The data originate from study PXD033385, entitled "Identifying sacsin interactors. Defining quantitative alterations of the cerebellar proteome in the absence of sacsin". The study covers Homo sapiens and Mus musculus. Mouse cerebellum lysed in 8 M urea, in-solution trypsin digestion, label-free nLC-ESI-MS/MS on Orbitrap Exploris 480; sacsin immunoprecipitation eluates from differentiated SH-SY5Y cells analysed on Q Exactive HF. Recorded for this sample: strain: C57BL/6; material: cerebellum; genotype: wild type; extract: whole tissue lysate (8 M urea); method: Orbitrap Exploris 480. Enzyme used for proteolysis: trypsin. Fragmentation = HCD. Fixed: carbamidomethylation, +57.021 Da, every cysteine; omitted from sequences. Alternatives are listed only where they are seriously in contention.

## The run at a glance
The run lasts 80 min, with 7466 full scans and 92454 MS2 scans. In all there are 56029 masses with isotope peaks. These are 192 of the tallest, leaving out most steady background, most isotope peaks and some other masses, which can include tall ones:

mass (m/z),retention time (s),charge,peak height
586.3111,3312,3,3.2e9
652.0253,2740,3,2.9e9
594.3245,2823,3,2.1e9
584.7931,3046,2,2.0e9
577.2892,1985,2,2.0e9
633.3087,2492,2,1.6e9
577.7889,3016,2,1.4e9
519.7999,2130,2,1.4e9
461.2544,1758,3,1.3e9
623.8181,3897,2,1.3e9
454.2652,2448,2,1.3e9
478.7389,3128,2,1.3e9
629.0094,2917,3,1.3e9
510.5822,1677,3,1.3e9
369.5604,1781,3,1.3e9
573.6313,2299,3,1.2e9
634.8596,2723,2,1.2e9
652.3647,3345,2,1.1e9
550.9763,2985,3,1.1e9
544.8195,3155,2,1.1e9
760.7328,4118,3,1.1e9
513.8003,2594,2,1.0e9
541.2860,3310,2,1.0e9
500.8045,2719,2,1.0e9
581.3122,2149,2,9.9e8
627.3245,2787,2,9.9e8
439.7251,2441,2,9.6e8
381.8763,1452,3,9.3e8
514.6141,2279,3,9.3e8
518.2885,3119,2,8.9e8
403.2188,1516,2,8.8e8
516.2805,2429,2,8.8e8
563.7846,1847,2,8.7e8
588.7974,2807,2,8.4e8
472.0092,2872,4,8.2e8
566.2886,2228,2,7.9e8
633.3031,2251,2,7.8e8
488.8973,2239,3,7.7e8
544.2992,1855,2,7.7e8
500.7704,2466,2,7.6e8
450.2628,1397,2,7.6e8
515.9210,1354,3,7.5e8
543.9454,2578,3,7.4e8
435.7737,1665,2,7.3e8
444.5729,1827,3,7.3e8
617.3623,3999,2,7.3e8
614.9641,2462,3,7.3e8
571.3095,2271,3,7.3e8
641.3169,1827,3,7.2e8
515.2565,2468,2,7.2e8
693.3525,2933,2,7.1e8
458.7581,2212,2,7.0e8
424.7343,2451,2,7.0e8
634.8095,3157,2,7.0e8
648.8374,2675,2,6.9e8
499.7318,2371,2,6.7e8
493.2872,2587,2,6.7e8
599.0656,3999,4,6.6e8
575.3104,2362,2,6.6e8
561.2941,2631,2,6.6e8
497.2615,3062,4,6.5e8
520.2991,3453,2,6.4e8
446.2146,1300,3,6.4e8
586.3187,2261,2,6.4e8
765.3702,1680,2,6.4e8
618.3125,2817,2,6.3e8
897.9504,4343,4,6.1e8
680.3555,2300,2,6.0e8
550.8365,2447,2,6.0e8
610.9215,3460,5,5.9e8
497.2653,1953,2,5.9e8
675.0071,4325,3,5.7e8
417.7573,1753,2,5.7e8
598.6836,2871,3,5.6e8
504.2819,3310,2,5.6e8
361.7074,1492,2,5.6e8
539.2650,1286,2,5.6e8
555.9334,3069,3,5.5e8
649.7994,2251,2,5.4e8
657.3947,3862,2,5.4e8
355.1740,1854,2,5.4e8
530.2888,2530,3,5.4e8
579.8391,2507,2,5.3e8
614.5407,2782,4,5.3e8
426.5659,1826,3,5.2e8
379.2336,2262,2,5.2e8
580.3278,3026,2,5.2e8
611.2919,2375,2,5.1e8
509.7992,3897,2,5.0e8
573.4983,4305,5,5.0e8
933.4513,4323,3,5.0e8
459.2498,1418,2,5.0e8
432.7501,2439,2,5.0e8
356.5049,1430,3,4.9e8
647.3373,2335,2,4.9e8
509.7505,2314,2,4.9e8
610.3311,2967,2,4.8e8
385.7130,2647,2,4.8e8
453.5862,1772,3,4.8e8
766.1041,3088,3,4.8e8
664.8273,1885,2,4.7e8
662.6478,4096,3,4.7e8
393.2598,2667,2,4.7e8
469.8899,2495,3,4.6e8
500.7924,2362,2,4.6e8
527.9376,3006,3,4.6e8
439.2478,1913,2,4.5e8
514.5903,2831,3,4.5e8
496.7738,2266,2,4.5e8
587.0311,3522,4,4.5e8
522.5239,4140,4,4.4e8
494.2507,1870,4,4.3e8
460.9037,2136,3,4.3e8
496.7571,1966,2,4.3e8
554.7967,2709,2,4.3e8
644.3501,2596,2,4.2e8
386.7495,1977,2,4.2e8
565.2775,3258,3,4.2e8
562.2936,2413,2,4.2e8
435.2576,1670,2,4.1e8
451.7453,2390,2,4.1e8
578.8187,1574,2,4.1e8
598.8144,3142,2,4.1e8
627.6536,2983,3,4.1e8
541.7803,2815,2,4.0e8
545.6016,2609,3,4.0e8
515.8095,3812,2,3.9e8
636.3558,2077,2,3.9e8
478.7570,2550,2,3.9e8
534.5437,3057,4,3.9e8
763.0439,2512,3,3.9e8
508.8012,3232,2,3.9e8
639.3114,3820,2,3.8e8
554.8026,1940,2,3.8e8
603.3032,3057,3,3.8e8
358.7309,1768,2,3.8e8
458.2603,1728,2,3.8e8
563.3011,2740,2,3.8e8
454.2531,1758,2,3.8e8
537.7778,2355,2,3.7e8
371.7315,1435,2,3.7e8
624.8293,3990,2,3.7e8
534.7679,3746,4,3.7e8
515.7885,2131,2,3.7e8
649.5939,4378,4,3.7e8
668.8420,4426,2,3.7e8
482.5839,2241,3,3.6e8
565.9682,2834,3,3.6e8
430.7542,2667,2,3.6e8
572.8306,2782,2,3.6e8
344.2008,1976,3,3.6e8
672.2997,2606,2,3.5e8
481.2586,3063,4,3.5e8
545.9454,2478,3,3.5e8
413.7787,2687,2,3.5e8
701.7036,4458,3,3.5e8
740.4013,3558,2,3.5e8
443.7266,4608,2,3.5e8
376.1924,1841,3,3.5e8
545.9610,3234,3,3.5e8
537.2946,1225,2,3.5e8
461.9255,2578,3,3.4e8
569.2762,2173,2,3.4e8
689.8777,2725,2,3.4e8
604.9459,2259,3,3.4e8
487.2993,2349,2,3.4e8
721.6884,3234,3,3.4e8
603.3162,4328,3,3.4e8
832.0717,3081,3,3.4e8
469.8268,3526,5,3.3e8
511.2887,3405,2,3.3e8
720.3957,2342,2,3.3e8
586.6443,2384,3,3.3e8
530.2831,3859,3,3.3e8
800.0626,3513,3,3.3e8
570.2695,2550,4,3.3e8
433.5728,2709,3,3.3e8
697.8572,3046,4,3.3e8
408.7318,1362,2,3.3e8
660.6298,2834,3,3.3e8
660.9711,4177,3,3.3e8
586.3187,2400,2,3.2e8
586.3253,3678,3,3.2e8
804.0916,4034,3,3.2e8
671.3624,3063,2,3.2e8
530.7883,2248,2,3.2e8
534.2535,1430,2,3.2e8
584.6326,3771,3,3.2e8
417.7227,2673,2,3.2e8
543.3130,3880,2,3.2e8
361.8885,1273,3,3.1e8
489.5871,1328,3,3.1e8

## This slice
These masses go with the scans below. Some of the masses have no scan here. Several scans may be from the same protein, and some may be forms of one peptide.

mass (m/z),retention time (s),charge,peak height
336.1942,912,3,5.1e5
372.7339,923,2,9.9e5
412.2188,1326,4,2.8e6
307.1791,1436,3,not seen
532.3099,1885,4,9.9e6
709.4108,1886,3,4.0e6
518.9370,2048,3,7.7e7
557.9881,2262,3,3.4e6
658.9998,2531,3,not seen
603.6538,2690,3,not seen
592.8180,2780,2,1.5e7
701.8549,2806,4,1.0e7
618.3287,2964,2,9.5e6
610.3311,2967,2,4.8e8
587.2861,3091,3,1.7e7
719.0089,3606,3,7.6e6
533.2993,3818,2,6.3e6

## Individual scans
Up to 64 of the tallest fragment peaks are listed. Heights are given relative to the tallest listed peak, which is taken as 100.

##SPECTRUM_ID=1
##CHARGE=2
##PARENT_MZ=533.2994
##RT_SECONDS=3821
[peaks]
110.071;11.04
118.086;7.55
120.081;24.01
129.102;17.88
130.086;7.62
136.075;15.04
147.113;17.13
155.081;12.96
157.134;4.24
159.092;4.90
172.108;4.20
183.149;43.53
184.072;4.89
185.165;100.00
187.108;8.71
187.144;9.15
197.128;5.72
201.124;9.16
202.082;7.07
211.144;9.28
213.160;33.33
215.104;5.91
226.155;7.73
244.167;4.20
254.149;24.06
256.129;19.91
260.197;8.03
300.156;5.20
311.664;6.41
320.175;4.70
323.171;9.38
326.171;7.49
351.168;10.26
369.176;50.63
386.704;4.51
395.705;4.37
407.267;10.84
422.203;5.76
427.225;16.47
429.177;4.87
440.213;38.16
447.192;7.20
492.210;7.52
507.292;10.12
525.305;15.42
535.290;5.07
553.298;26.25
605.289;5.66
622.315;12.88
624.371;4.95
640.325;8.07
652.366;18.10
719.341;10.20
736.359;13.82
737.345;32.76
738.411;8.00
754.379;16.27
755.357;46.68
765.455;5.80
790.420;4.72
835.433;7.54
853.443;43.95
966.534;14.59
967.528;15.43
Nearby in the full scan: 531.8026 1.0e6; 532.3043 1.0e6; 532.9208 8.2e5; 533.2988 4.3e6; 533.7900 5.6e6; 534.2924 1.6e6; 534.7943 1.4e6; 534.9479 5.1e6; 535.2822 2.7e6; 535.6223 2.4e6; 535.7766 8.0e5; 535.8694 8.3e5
Interpretation: VLPGVDALS[-18.0106]NV
Certainty: good
What each peak is:
118.086 y1
185.165 a2
213.160 b2
215.104 y2-NH3
254.149 int. PGV
300.156 int. DAL
369.176 int. PGVD
440.213 int. PGVDA
553.298 int. PGVDAL
624.371 a7
652.366 b7
765.455 b8
835.433 y9-H2O
853.443 y9
966.534 y10

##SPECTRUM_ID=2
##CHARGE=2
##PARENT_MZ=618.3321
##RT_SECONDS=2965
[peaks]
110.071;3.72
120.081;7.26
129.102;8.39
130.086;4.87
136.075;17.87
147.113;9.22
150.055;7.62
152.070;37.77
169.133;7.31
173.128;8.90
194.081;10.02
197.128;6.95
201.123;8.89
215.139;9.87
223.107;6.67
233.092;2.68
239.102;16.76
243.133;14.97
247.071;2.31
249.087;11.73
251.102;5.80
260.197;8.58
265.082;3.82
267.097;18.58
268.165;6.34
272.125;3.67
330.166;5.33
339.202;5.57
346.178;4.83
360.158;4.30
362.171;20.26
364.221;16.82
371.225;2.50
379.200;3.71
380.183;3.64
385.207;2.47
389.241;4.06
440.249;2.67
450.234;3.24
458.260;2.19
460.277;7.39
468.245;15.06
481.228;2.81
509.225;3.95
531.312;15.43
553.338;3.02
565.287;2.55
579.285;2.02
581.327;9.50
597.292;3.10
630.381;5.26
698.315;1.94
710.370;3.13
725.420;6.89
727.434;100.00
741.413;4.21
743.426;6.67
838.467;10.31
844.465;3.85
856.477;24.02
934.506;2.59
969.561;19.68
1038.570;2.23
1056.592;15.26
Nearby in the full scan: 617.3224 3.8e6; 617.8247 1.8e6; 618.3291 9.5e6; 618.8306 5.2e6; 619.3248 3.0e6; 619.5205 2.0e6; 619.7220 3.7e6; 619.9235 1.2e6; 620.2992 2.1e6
Interpretation: unassigned

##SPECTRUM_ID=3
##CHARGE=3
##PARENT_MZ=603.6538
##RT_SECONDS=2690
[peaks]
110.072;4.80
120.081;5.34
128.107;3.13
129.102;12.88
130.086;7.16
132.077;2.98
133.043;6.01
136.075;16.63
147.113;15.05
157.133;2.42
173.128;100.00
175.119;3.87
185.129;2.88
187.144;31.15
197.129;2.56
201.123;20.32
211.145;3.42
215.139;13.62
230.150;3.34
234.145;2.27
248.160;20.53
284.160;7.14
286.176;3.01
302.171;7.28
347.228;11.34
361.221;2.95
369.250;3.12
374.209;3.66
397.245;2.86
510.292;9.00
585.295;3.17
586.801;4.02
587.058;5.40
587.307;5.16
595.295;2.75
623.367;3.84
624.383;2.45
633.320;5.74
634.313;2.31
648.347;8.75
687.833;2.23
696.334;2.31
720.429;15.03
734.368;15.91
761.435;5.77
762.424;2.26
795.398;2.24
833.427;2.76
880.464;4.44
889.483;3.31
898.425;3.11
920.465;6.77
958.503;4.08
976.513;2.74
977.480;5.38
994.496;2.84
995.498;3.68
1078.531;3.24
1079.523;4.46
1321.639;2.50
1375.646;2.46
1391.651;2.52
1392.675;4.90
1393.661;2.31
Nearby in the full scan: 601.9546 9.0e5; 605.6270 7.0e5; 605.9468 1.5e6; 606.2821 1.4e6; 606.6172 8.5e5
Interpretation: NRTLYLQSVTSIEER
Certainty: firm
What each peak is:
136.075 immonium Y
175.119 y1
633.320 y5
648.347 b5
734.368 y6
761.435 b6
833.427 y7
889.483 b7
920.465 y8
958.503 b8-H2O
976.513 b8

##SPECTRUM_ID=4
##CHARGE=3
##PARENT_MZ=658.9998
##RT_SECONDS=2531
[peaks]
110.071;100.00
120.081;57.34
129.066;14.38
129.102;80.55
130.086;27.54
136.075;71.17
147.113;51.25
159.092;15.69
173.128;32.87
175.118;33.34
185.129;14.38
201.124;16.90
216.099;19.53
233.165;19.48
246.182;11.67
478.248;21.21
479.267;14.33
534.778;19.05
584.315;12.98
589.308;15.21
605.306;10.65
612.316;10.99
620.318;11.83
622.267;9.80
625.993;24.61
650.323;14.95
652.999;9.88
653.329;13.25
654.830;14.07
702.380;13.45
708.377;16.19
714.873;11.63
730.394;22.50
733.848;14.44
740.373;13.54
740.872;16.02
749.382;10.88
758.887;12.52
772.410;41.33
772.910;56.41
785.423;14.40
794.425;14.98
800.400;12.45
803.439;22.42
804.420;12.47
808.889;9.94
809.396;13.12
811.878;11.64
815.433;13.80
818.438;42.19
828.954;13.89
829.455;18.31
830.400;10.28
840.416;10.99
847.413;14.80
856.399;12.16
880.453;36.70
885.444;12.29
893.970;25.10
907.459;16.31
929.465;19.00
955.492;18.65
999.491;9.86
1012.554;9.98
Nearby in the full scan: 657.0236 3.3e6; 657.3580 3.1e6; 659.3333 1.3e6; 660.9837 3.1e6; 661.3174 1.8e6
Interpretation: TNGDQSDQLVWRTEVVK
Certainty: good
What each peak is:
129.102 y1-H2O
130.086 y1-NH3
147.113 y1
159.092 immonium W
173.128 y3++
216.099 b2
246.182 y2
652.999 precursor-H2O+++
653.329 precursor-NH3+++
730.394 y12++
785.423 y13-H2O++
794.425 y13++
856.399 b15-H2O++
880.453 y15++

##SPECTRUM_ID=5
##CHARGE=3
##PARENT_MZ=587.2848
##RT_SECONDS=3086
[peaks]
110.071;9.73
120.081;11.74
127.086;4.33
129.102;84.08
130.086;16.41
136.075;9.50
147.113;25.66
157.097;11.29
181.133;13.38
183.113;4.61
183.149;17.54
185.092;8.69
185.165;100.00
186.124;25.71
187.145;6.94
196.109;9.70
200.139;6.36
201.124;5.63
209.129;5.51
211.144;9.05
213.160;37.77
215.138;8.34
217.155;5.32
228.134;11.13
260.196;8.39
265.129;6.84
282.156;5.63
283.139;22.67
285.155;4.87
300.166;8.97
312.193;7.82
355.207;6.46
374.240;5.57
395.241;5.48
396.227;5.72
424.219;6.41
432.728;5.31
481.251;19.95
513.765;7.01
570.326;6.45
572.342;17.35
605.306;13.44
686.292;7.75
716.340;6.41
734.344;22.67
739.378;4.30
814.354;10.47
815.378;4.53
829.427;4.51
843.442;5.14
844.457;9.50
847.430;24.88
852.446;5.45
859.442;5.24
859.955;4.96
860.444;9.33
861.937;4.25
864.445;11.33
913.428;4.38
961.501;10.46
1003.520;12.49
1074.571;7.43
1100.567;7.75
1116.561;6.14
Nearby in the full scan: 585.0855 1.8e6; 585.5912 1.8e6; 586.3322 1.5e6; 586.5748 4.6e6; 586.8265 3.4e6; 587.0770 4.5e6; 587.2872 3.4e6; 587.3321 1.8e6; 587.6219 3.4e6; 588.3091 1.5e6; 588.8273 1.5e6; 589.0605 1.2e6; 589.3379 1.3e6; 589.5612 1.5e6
Interpretation: SPSAEDVAGVLESYHAK
Certainty: firm
What each peak is:
110.071 immonium H
129.102 y1-H2O
130.086 y1-NH3
136.075 immonium Y
147.113 y1
157.097 a2
185.092 b2
200.139 y2-H2O
201.124 y2-NH3
228.134 int. VAG
355.207 y3
424.219 y7++
605.306 y5
686.292 b7
716.340 y6-H2O
734.344 y6
814.354 b9
829.427 y7-H2O
847.430 y7
913.428 b10
1003.520 y9
1074.571 y10

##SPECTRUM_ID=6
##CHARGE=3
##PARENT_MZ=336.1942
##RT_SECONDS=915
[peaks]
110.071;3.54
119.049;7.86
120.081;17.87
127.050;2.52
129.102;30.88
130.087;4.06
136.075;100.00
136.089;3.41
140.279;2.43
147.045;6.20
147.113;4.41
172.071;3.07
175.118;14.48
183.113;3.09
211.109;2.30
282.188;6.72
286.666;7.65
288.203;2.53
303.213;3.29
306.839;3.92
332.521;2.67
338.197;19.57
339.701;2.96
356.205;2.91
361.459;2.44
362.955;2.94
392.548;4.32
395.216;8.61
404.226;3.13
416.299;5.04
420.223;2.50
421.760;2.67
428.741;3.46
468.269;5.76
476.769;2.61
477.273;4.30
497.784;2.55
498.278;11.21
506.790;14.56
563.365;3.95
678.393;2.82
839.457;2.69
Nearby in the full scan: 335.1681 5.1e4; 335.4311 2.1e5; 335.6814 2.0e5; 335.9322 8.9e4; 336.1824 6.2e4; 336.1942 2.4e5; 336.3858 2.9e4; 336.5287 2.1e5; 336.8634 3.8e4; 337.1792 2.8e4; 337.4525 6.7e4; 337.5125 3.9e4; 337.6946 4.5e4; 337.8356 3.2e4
Interpretation: AKEDFLRK
Certainty: firm
What each peak is:
120.081 immonium F
129.102 y1-H2O
130.087 y1-NH3
147.113 y1
183.113 b2-NH3
282.188 y4++
303.213 y2
339.701 y5++
395.216 y6-H2O++
404.226 y6++
416.299 y3
468.269 y7++
563.365 y4
678.393 y5

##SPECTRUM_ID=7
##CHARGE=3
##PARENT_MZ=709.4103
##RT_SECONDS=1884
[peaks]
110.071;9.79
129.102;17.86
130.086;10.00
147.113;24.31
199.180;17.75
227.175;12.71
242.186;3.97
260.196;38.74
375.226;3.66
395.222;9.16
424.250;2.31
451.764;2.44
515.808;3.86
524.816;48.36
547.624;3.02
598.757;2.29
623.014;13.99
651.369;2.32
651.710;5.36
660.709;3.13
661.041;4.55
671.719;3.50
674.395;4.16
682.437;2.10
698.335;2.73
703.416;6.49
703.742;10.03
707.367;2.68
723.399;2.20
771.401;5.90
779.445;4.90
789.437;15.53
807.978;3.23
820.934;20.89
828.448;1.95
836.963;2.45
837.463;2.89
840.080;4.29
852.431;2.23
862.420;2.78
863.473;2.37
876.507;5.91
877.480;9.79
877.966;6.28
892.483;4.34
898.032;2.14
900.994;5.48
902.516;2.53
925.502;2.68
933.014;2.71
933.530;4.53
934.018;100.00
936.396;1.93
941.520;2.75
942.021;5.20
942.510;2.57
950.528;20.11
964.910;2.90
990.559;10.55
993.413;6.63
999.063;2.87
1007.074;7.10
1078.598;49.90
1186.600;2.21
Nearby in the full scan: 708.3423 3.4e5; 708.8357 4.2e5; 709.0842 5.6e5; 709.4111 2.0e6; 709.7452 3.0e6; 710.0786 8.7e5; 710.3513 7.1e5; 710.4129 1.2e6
Interpretation: ILVQARPGQDIRPIGHDIK
Certainty: firm
What each peak is:
110.071 immonium H
129.102 y1-H2O
130.086 y1-NH3
147.113 y1
199.180 a2
227.175 b2
242.186 y2-H2O
260.196 y2
375.226 y3
515.808 y9-H2O++
524.816 y9++
671.719 y18+++
674.395 b12++
723.399 y13++
779.445 y7
807.978 b15++
828.448 y15-NH3++
836.963 y15++
837.463 y15++ isotope
876.507 b16++
892.483 y16-NH3++
900.994 y16++
925.502 b17-NH3++
934.018 b17++
941.520 y17-H2O++
942.021 y17-NH3++
950.528 y17++
990.559 b18++
1007.074 y18++
1078.598 b10

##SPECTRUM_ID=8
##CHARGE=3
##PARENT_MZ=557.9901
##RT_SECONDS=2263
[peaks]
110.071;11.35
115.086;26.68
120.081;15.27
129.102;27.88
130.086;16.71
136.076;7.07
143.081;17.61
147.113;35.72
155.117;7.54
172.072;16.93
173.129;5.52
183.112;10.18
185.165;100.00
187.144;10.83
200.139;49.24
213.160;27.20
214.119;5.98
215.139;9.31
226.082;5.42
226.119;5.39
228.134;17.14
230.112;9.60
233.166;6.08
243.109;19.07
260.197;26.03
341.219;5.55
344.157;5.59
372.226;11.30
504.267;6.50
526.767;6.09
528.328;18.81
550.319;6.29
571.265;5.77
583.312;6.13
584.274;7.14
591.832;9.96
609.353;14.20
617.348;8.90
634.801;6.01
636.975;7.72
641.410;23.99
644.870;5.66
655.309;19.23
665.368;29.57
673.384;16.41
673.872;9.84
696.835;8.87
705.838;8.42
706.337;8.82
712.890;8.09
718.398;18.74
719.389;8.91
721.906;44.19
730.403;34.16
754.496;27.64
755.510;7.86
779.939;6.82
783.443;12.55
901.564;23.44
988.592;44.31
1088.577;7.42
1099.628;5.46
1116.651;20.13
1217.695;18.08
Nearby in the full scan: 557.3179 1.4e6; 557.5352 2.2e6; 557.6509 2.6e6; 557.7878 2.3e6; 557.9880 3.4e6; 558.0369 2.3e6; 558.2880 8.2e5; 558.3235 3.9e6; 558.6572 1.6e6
Interpretation: LVNGATQSFIIRPQK
Certainty: firm
What each peak is:
120.081 immonium F
129.102 y1-H2O
130.086 y1-NH3
147.113 y1
172.072 int. NG
185.165 a2
213.160 b2
214.119 int. VN
226.119 int. PQ
230.112 int. TQ
243.109 int. NGA
344.157 int. NGAT
372.226 y3
528.328 y4
550.319 y9-NH3++
609.353 y10++
641.410 y5
644.870 y11++
673.384 y12++
730.403 y13++
754.496 y6
779.939 y14++
901.564 y7
988.592 y8
1099.628 y9-NH3
1116.651 y9
1217.695 y10

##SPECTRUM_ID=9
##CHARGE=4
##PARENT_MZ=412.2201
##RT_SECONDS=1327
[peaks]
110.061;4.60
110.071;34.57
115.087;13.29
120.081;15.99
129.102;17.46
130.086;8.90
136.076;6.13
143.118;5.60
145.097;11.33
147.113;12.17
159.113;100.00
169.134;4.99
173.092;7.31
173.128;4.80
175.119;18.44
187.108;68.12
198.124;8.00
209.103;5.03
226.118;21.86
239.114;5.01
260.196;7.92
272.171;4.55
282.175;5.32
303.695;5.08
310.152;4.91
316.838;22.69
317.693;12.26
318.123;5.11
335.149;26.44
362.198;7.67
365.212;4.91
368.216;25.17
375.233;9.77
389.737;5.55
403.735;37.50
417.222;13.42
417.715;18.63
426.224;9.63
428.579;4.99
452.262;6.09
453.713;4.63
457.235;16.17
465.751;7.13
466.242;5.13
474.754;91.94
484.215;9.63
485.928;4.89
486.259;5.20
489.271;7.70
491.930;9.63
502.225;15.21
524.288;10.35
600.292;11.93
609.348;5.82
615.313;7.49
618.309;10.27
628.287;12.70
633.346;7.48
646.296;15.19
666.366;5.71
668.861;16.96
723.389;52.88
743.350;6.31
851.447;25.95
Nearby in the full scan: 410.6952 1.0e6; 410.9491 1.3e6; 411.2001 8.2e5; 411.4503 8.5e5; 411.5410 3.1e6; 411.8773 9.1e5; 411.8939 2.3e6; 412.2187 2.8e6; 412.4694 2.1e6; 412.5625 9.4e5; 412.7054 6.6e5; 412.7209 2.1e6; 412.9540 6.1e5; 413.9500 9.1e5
Interpretation: ATHAVVRAPPES[-18.0106]LCR
Certainty: tentative
Lower-ranked matches: ATHAVVRAPPE[-18.0106]SLCR (speculative)
What each peak is, assuming the first:
110.071 immonium H
145.097 a2
173.092 b2
175.119 y1
310.152 b3
318.123 y2-NH3
335.149 y2
368.216 b7++
403.735 b8++
452.262 b9++
491.930 y13+++
628.287 y5-H2O
633.346 y11++
646.296 y5
668.861 y12++
743.350 y6

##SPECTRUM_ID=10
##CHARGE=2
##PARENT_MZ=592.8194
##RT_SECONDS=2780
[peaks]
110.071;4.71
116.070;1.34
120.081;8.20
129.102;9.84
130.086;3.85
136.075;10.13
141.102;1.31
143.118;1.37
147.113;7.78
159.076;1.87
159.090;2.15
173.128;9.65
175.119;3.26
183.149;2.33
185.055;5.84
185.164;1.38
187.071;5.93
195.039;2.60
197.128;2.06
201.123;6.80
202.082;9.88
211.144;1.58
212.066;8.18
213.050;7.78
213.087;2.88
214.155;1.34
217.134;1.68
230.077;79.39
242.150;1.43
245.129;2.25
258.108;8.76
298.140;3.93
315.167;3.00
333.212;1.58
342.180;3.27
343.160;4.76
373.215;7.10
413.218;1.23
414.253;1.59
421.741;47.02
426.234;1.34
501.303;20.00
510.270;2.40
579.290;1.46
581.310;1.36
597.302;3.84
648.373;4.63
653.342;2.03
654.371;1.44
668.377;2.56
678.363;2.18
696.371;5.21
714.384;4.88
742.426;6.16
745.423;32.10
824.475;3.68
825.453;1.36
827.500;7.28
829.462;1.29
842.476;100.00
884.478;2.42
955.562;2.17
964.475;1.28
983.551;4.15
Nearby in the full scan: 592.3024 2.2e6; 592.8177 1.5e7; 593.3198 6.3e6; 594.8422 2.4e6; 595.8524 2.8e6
Interpretation: DNLPPFPASVK
Certainty: firm
What each peak is:
120.081 immonium F
129.102 y1-H2O
130.086 y1-NH3
147.113 y1
159.076 int. AS
183.149 int. LP-CO
202.082 a2
211.144 int. LP
212.066 b2-H2O
213.050 b2-NH3
217.134 int. PF-CO
230.077 b2
242.150 y5-H2O++
245.129 int. PF
315.167 a3
333.212 y3
342.180 int. PPF
343.160 b3
373.215 y7++
413.218 int. PFPA
421.741 y8++
501.303 y5
510.270 int. PPFPA
597.302 int. PPFPAS
648.373 y6
745.423 y7
825.453 y8-NH3
842.476 y8
955.562 y9

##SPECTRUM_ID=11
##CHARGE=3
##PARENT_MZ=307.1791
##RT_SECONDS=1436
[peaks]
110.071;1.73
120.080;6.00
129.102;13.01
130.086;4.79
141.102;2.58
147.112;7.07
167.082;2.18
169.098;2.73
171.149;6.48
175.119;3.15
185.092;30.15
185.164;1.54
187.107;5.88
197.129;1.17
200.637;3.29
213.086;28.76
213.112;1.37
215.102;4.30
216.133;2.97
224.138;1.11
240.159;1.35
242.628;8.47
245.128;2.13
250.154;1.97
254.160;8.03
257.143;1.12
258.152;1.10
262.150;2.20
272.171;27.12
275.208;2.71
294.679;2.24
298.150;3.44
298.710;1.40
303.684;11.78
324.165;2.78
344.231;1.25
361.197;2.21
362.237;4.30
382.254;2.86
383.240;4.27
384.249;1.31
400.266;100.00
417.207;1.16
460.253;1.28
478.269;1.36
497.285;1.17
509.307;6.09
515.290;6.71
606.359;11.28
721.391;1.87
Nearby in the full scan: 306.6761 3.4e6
Interpretation: VVDPFSKK
Certainty: firm
What each peak is:
120.080 immonium F
129.102 y1-H2O
130.086 y1-NH3
147.112 y1
171.149 a2
275.208 y2
294.679 y5-H2O++
303.684 y5++
344.231 y3-H2O
361.197 y6++
362.237 y3
509.307 y4
606.359 y5
721.391 y6

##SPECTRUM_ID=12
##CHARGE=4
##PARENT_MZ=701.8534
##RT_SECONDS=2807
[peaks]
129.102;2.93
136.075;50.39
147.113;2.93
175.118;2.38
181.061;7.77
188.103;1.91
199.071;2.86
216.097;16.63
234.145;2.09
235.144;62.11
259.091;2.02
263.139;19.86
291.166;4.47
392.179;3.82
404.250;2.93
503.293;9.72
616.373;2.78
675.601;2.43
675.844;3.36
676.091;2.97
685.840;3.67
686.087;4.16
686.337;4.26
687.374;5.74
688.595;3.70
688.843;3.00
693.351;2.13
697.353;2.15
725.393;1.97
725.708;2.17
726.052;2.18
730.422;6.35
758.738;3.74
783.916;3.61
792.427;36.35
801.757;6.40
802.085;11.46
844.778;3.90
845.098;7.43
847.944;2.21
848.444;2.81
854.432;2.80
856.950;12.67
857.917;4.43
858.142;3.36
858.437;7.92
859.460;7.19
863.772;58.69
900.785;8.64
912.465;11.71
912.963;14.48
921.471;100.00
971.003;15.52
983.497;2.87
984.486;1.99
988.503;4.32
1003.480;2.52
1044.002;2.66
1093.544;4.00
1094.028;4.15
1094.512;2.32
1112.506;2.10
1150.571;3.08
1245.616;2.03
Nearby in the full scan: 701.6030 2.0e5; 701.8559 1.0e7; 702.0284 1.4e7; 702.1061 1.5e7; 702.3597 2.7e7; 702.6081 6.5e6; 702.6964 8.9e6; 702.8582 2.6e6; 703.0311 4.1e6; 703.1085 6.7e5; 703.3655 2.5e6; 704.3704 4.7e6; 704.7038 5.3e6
Interpretation: SQGEEVDFARAERQHELYVGVLGSK
Certainty: good
What each peak is:
129.102 y1-H2O
136.075 immonium Y
147.113 y1
188.103 a2
199.071 b2-NH3
216.097 b2
234.145 y2
291.166 y3
404.250 y4
687.374 y18+++
697.353 precursor-H2O++++
725.708 y19+++
758.738 y20+++
801.757 y21+++
802.085 y21+++ isotope
863.772 y23+++
Likely co-fragmented peptide: YVEEPRTQLEENISQLR, 3+, precursor 702.03. Ions: y1 175.118, b2 263.139, b3 392.179, y4 503.293, y5 616.373, y6 730.422, y7 859.460, y8 988.503, b8 1003.480, b10 1245.616

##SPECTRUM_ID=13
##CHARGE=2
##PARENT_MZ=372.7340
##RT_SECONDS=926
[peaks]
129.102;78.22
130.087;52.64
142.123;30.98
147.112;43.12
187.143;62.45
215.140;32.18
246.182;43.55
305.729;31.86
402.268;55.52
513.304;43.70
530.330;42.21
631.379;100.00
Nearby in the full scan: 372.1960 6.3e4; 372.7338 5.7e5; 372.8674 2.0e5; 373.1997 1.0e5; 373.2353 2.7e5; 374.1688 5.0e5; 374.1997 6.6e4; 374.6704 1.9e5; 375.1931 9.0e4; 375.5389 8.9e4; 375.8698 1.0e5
Interpretation: LTQGVVK
Certainty: firm
What each peak is:
129.102 y1-H2O
130.087 y1-NH3
147.112 y1
187.143 a2
215.140 b2
246.182 y2
402.268 y4
513.304 y5-NH3
530.330 y5
631.379 y6

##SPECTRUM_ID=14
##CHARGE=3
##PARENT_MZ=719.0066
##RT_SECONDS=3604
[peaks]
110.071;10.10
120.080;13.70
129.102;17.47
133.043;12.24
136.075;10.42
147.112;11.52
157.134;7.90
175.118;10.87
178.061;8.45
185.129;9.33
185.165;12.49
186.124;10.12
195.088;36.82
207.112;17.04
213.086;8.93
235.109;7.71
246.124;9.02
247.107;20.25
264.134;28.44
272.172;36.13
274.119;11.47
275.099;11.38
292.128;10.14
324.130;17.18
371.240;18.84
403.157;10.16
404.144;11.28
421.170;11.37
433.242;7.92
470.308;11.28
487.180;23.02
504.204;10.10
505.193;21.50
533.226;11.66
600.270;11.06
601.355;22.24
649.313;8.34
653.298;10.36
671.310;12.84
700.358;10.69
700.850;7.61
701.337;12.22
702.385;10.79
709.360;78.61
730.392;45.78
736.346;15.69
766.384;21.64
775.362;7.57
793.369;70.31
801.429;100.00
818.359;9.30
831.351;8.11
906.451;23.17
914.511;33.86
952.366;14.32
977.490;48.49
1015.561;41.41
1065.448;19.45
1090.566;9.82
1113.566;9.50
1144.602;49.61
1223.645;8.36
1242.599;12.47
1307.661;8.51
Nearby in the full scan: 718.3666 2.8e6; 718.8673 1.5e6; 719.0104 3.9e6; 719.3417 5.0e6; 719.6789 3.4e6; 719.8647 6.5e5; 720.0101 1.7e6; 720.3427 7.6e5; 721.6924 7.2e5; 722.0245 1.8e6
Interpretation: SFCSMAGPNLIAIGSSESAQK
Certainty: firm
What each peak is:
120.080 immonium F
129.102 y1-H2O
133.043 immonium C(cam)
147.112 y1
207.112 a2
235.109 b2
433.242 y4
649.313 y6
736.346 y7
775.362 y8-H2O
793.369 y8
906.451 y9
952.366 b9
977.490 y10
1065.448 b10
1090.566 y11
Likely co-fragmented peptide: QYETLAEMVVPR, 2+, precursor 718.36. Ions: y1 175.118, y2 272.172, b2 292.128, y3 371.240, b3 421.170, y4 470.308, y6 730.392, y7 801.429, y8 914.511, y9 1015.561, y10 1144.602, y11 1307.661

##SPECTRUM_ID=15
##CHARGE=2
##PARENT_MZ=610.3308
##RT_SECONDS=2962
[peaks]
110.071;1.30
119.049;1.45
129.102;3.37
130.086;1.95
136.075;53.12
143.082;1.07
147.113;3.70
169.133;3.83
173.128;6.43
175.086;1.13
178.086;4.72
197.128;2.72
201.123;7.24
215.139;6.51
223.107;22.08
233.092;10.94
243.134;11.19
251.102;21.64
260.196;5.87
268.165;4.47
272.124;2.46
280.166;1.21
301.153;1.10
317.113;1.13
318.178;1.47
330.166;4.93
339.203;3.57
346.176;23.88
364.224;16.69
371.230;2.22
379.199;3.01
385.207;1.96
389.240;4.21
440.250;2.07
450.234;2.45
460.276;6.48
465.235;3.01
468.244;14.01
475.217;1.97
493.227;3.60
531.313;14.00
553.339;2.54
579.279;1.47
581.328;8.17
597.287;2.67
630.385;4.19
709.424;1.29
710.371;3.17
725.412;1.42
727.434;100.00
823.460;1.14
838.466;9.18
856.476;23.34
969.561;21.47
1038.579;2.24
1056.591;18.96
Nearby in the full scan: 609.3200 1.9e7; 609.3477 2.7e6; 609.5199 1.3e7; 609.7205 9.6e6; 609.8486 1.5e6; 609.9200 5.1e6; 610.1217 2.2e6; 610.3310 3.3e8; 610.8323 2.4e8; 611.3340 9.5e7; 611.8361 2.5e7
Interpretation: YSLEPVAAELK
Certainty: firm
What each peak is:
129.102 y1-H2O
130.086 y1-NH3
136.075 immonium Y
143.082 int. AA
147.113 y1
169.133 int. PV-CO
173.128 int. SL-CO
197.128 int. PV
201.123 int. SL
215.139 int. LE-CO
223.107 a2
233.092 b2-H2O
243.134 int. LE
251.102 b2
260.196 y2
268.165 int. PVA
272.124 int. AAE
330.166 int. SLE
339.203 int. PVAA
346.176 b3-H2O
364.224 y7++
371.230 y3-H2O
385.207 int. AAEL
389.240 y3
460.276 y4
465.235 a4
468.244 int. PVAAE
475.217 b4-H2O
493.227 b4
531.313 y5
581.328 int. PVAAEL
630.385 y6
709.424 y7-H2O
727.434 y7
838.466 y8-H2O
856.476 y8
969.561 y9
1038.579 y10-H2O
1056.591 y10

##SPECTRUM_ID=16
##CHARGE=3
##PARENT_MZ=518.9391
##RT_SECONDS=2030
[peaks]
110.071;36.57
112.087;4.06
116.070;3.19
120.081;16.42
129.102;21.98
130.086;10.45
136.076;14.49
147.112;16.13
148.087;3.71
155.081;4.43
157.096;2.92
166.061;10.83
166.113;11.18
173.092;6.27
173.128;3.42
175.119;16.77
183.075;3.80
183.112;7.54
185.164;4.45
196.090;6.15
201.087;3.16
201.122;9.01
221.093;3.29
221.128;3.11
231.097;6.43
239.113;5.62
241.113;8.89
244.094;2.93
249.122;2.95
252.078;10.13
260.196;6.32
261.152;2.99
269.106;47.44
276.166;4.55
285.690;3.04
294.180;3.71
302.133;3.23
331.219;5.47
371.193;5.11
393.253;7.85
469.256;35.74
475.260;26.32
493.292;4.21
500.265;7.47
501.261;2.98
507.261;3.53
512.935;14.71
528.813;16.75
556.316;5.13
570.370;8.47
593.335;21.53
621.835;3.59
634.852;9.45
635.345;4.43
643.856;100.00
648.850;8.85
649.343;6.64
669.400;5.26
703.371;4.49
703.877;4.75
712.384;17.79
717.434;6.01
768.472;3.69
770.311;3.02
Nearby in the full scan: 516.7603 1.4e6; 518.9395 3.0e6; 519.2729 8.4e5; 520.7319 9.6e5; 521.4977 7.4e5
Interpretation: MHTEAAEVLLERR
Certainty: firm
What each peak is:
110.071 immonium H
112.087 immonium R-NH3
166.113 y2++
173.092 int. EA-CO
175.119 y1
183.075 int. EA-H2O
201.087 int. EA
231.097 int. TE
239.113 int. HT
241.113 a2
269.106 b2
302.133 int. TEA
331.219 y2
371.193 int. AAEV
393.253 y6++
475.260 y12+++
493.292 y8++
512.935 precursor-H2O+++
528.813 y9++
556.316 y4-NH3
593.335 y10++
634.852 y11-H2O++
635.345 y11-NH3++
643.856 y11++
669.400 y5-NH3
703.877 y12-NH3++
712.384 y12++
768.472 y6-NH3
770.311 b7

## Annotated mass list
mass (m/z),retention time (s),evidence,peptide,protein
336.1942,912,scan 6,AKEDFLRK,Prkacb
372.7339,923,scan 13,LTQGVVK,Uba3
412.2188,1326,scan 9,ATHAVVRAPPES[-18.0106]LCR (site uncertain),Ddah1
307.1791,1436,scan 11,VVDPFSKK,Rps3a
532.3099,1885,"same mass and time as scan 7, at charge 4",ILVQARPGQDIRPIGHDIK,Gphn
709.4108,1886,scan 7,ILVQARPGQDIRPIGHDIK,Gphn
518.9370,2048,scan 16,MHTEAAEVLLERR,Hibch
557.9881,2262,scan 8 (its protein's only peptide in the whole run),LVNGATQSFIIRPQK,Ptk2 (rests on one peptide)
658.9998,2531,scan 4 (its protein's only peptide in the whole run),TNGDQSDQLVWRTEVVK,Cpne6 (rests on one peptide)
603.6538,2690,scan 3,NRTLYLQSVTSIEER,Uba3
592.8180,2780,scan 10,DNLPPFPASVK,Gphn
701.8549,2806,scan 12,SQGEEVDFARAERQHELYVGVLGSK,Ddah1
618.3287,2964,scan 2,not assigned,-
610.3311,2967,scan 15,YSLEPVAAELK,Pgk1
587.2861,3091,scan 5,SPSAEDVAGVLESYHAK,Hibch
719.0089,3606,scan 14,SFCSMAGPNLIAIGSSESAQK,Ddah1
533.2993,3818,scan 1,VLPGVDALS[-18.0106]NV,Pgk1

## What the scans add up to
- Scans 1 and 15: 2 peptides of Phosphoglycerate kinase 1 (Pgk1, P09411). These scans cover residues 76-86 and 407-417 of its 417 residues.
- Scans 3 and 13: 2 peptides of NEDD8-activating enzyme E1 catalytic subunit (Uba3, Q8C878). These scans cover residues 301-307 and 410-424 of its 462 residues.
- Scans 5 and 16: 2 peptides of 3-hydroxyisobutyryl-CoA hydrolase, mitochondrial (Hibch, Q8QZS1). These scans cover residues 30-42 and 233-249 of its 385 residues.
- Scans 7 and 10: 2 peptides of Gephyrin (Gphn, Q8BUV3). These scans cover residues 396-406 and 480-498 of its 769 residues.
- Scans 9, 12 and 14: 3 peptides of N(G),N(G)-dimethylarginine dimethylaminohydrolase 1 (Ddah1, Q9CWS0). These scans cover residues 13-27, 33-57 and 176-196 of its 285 residues.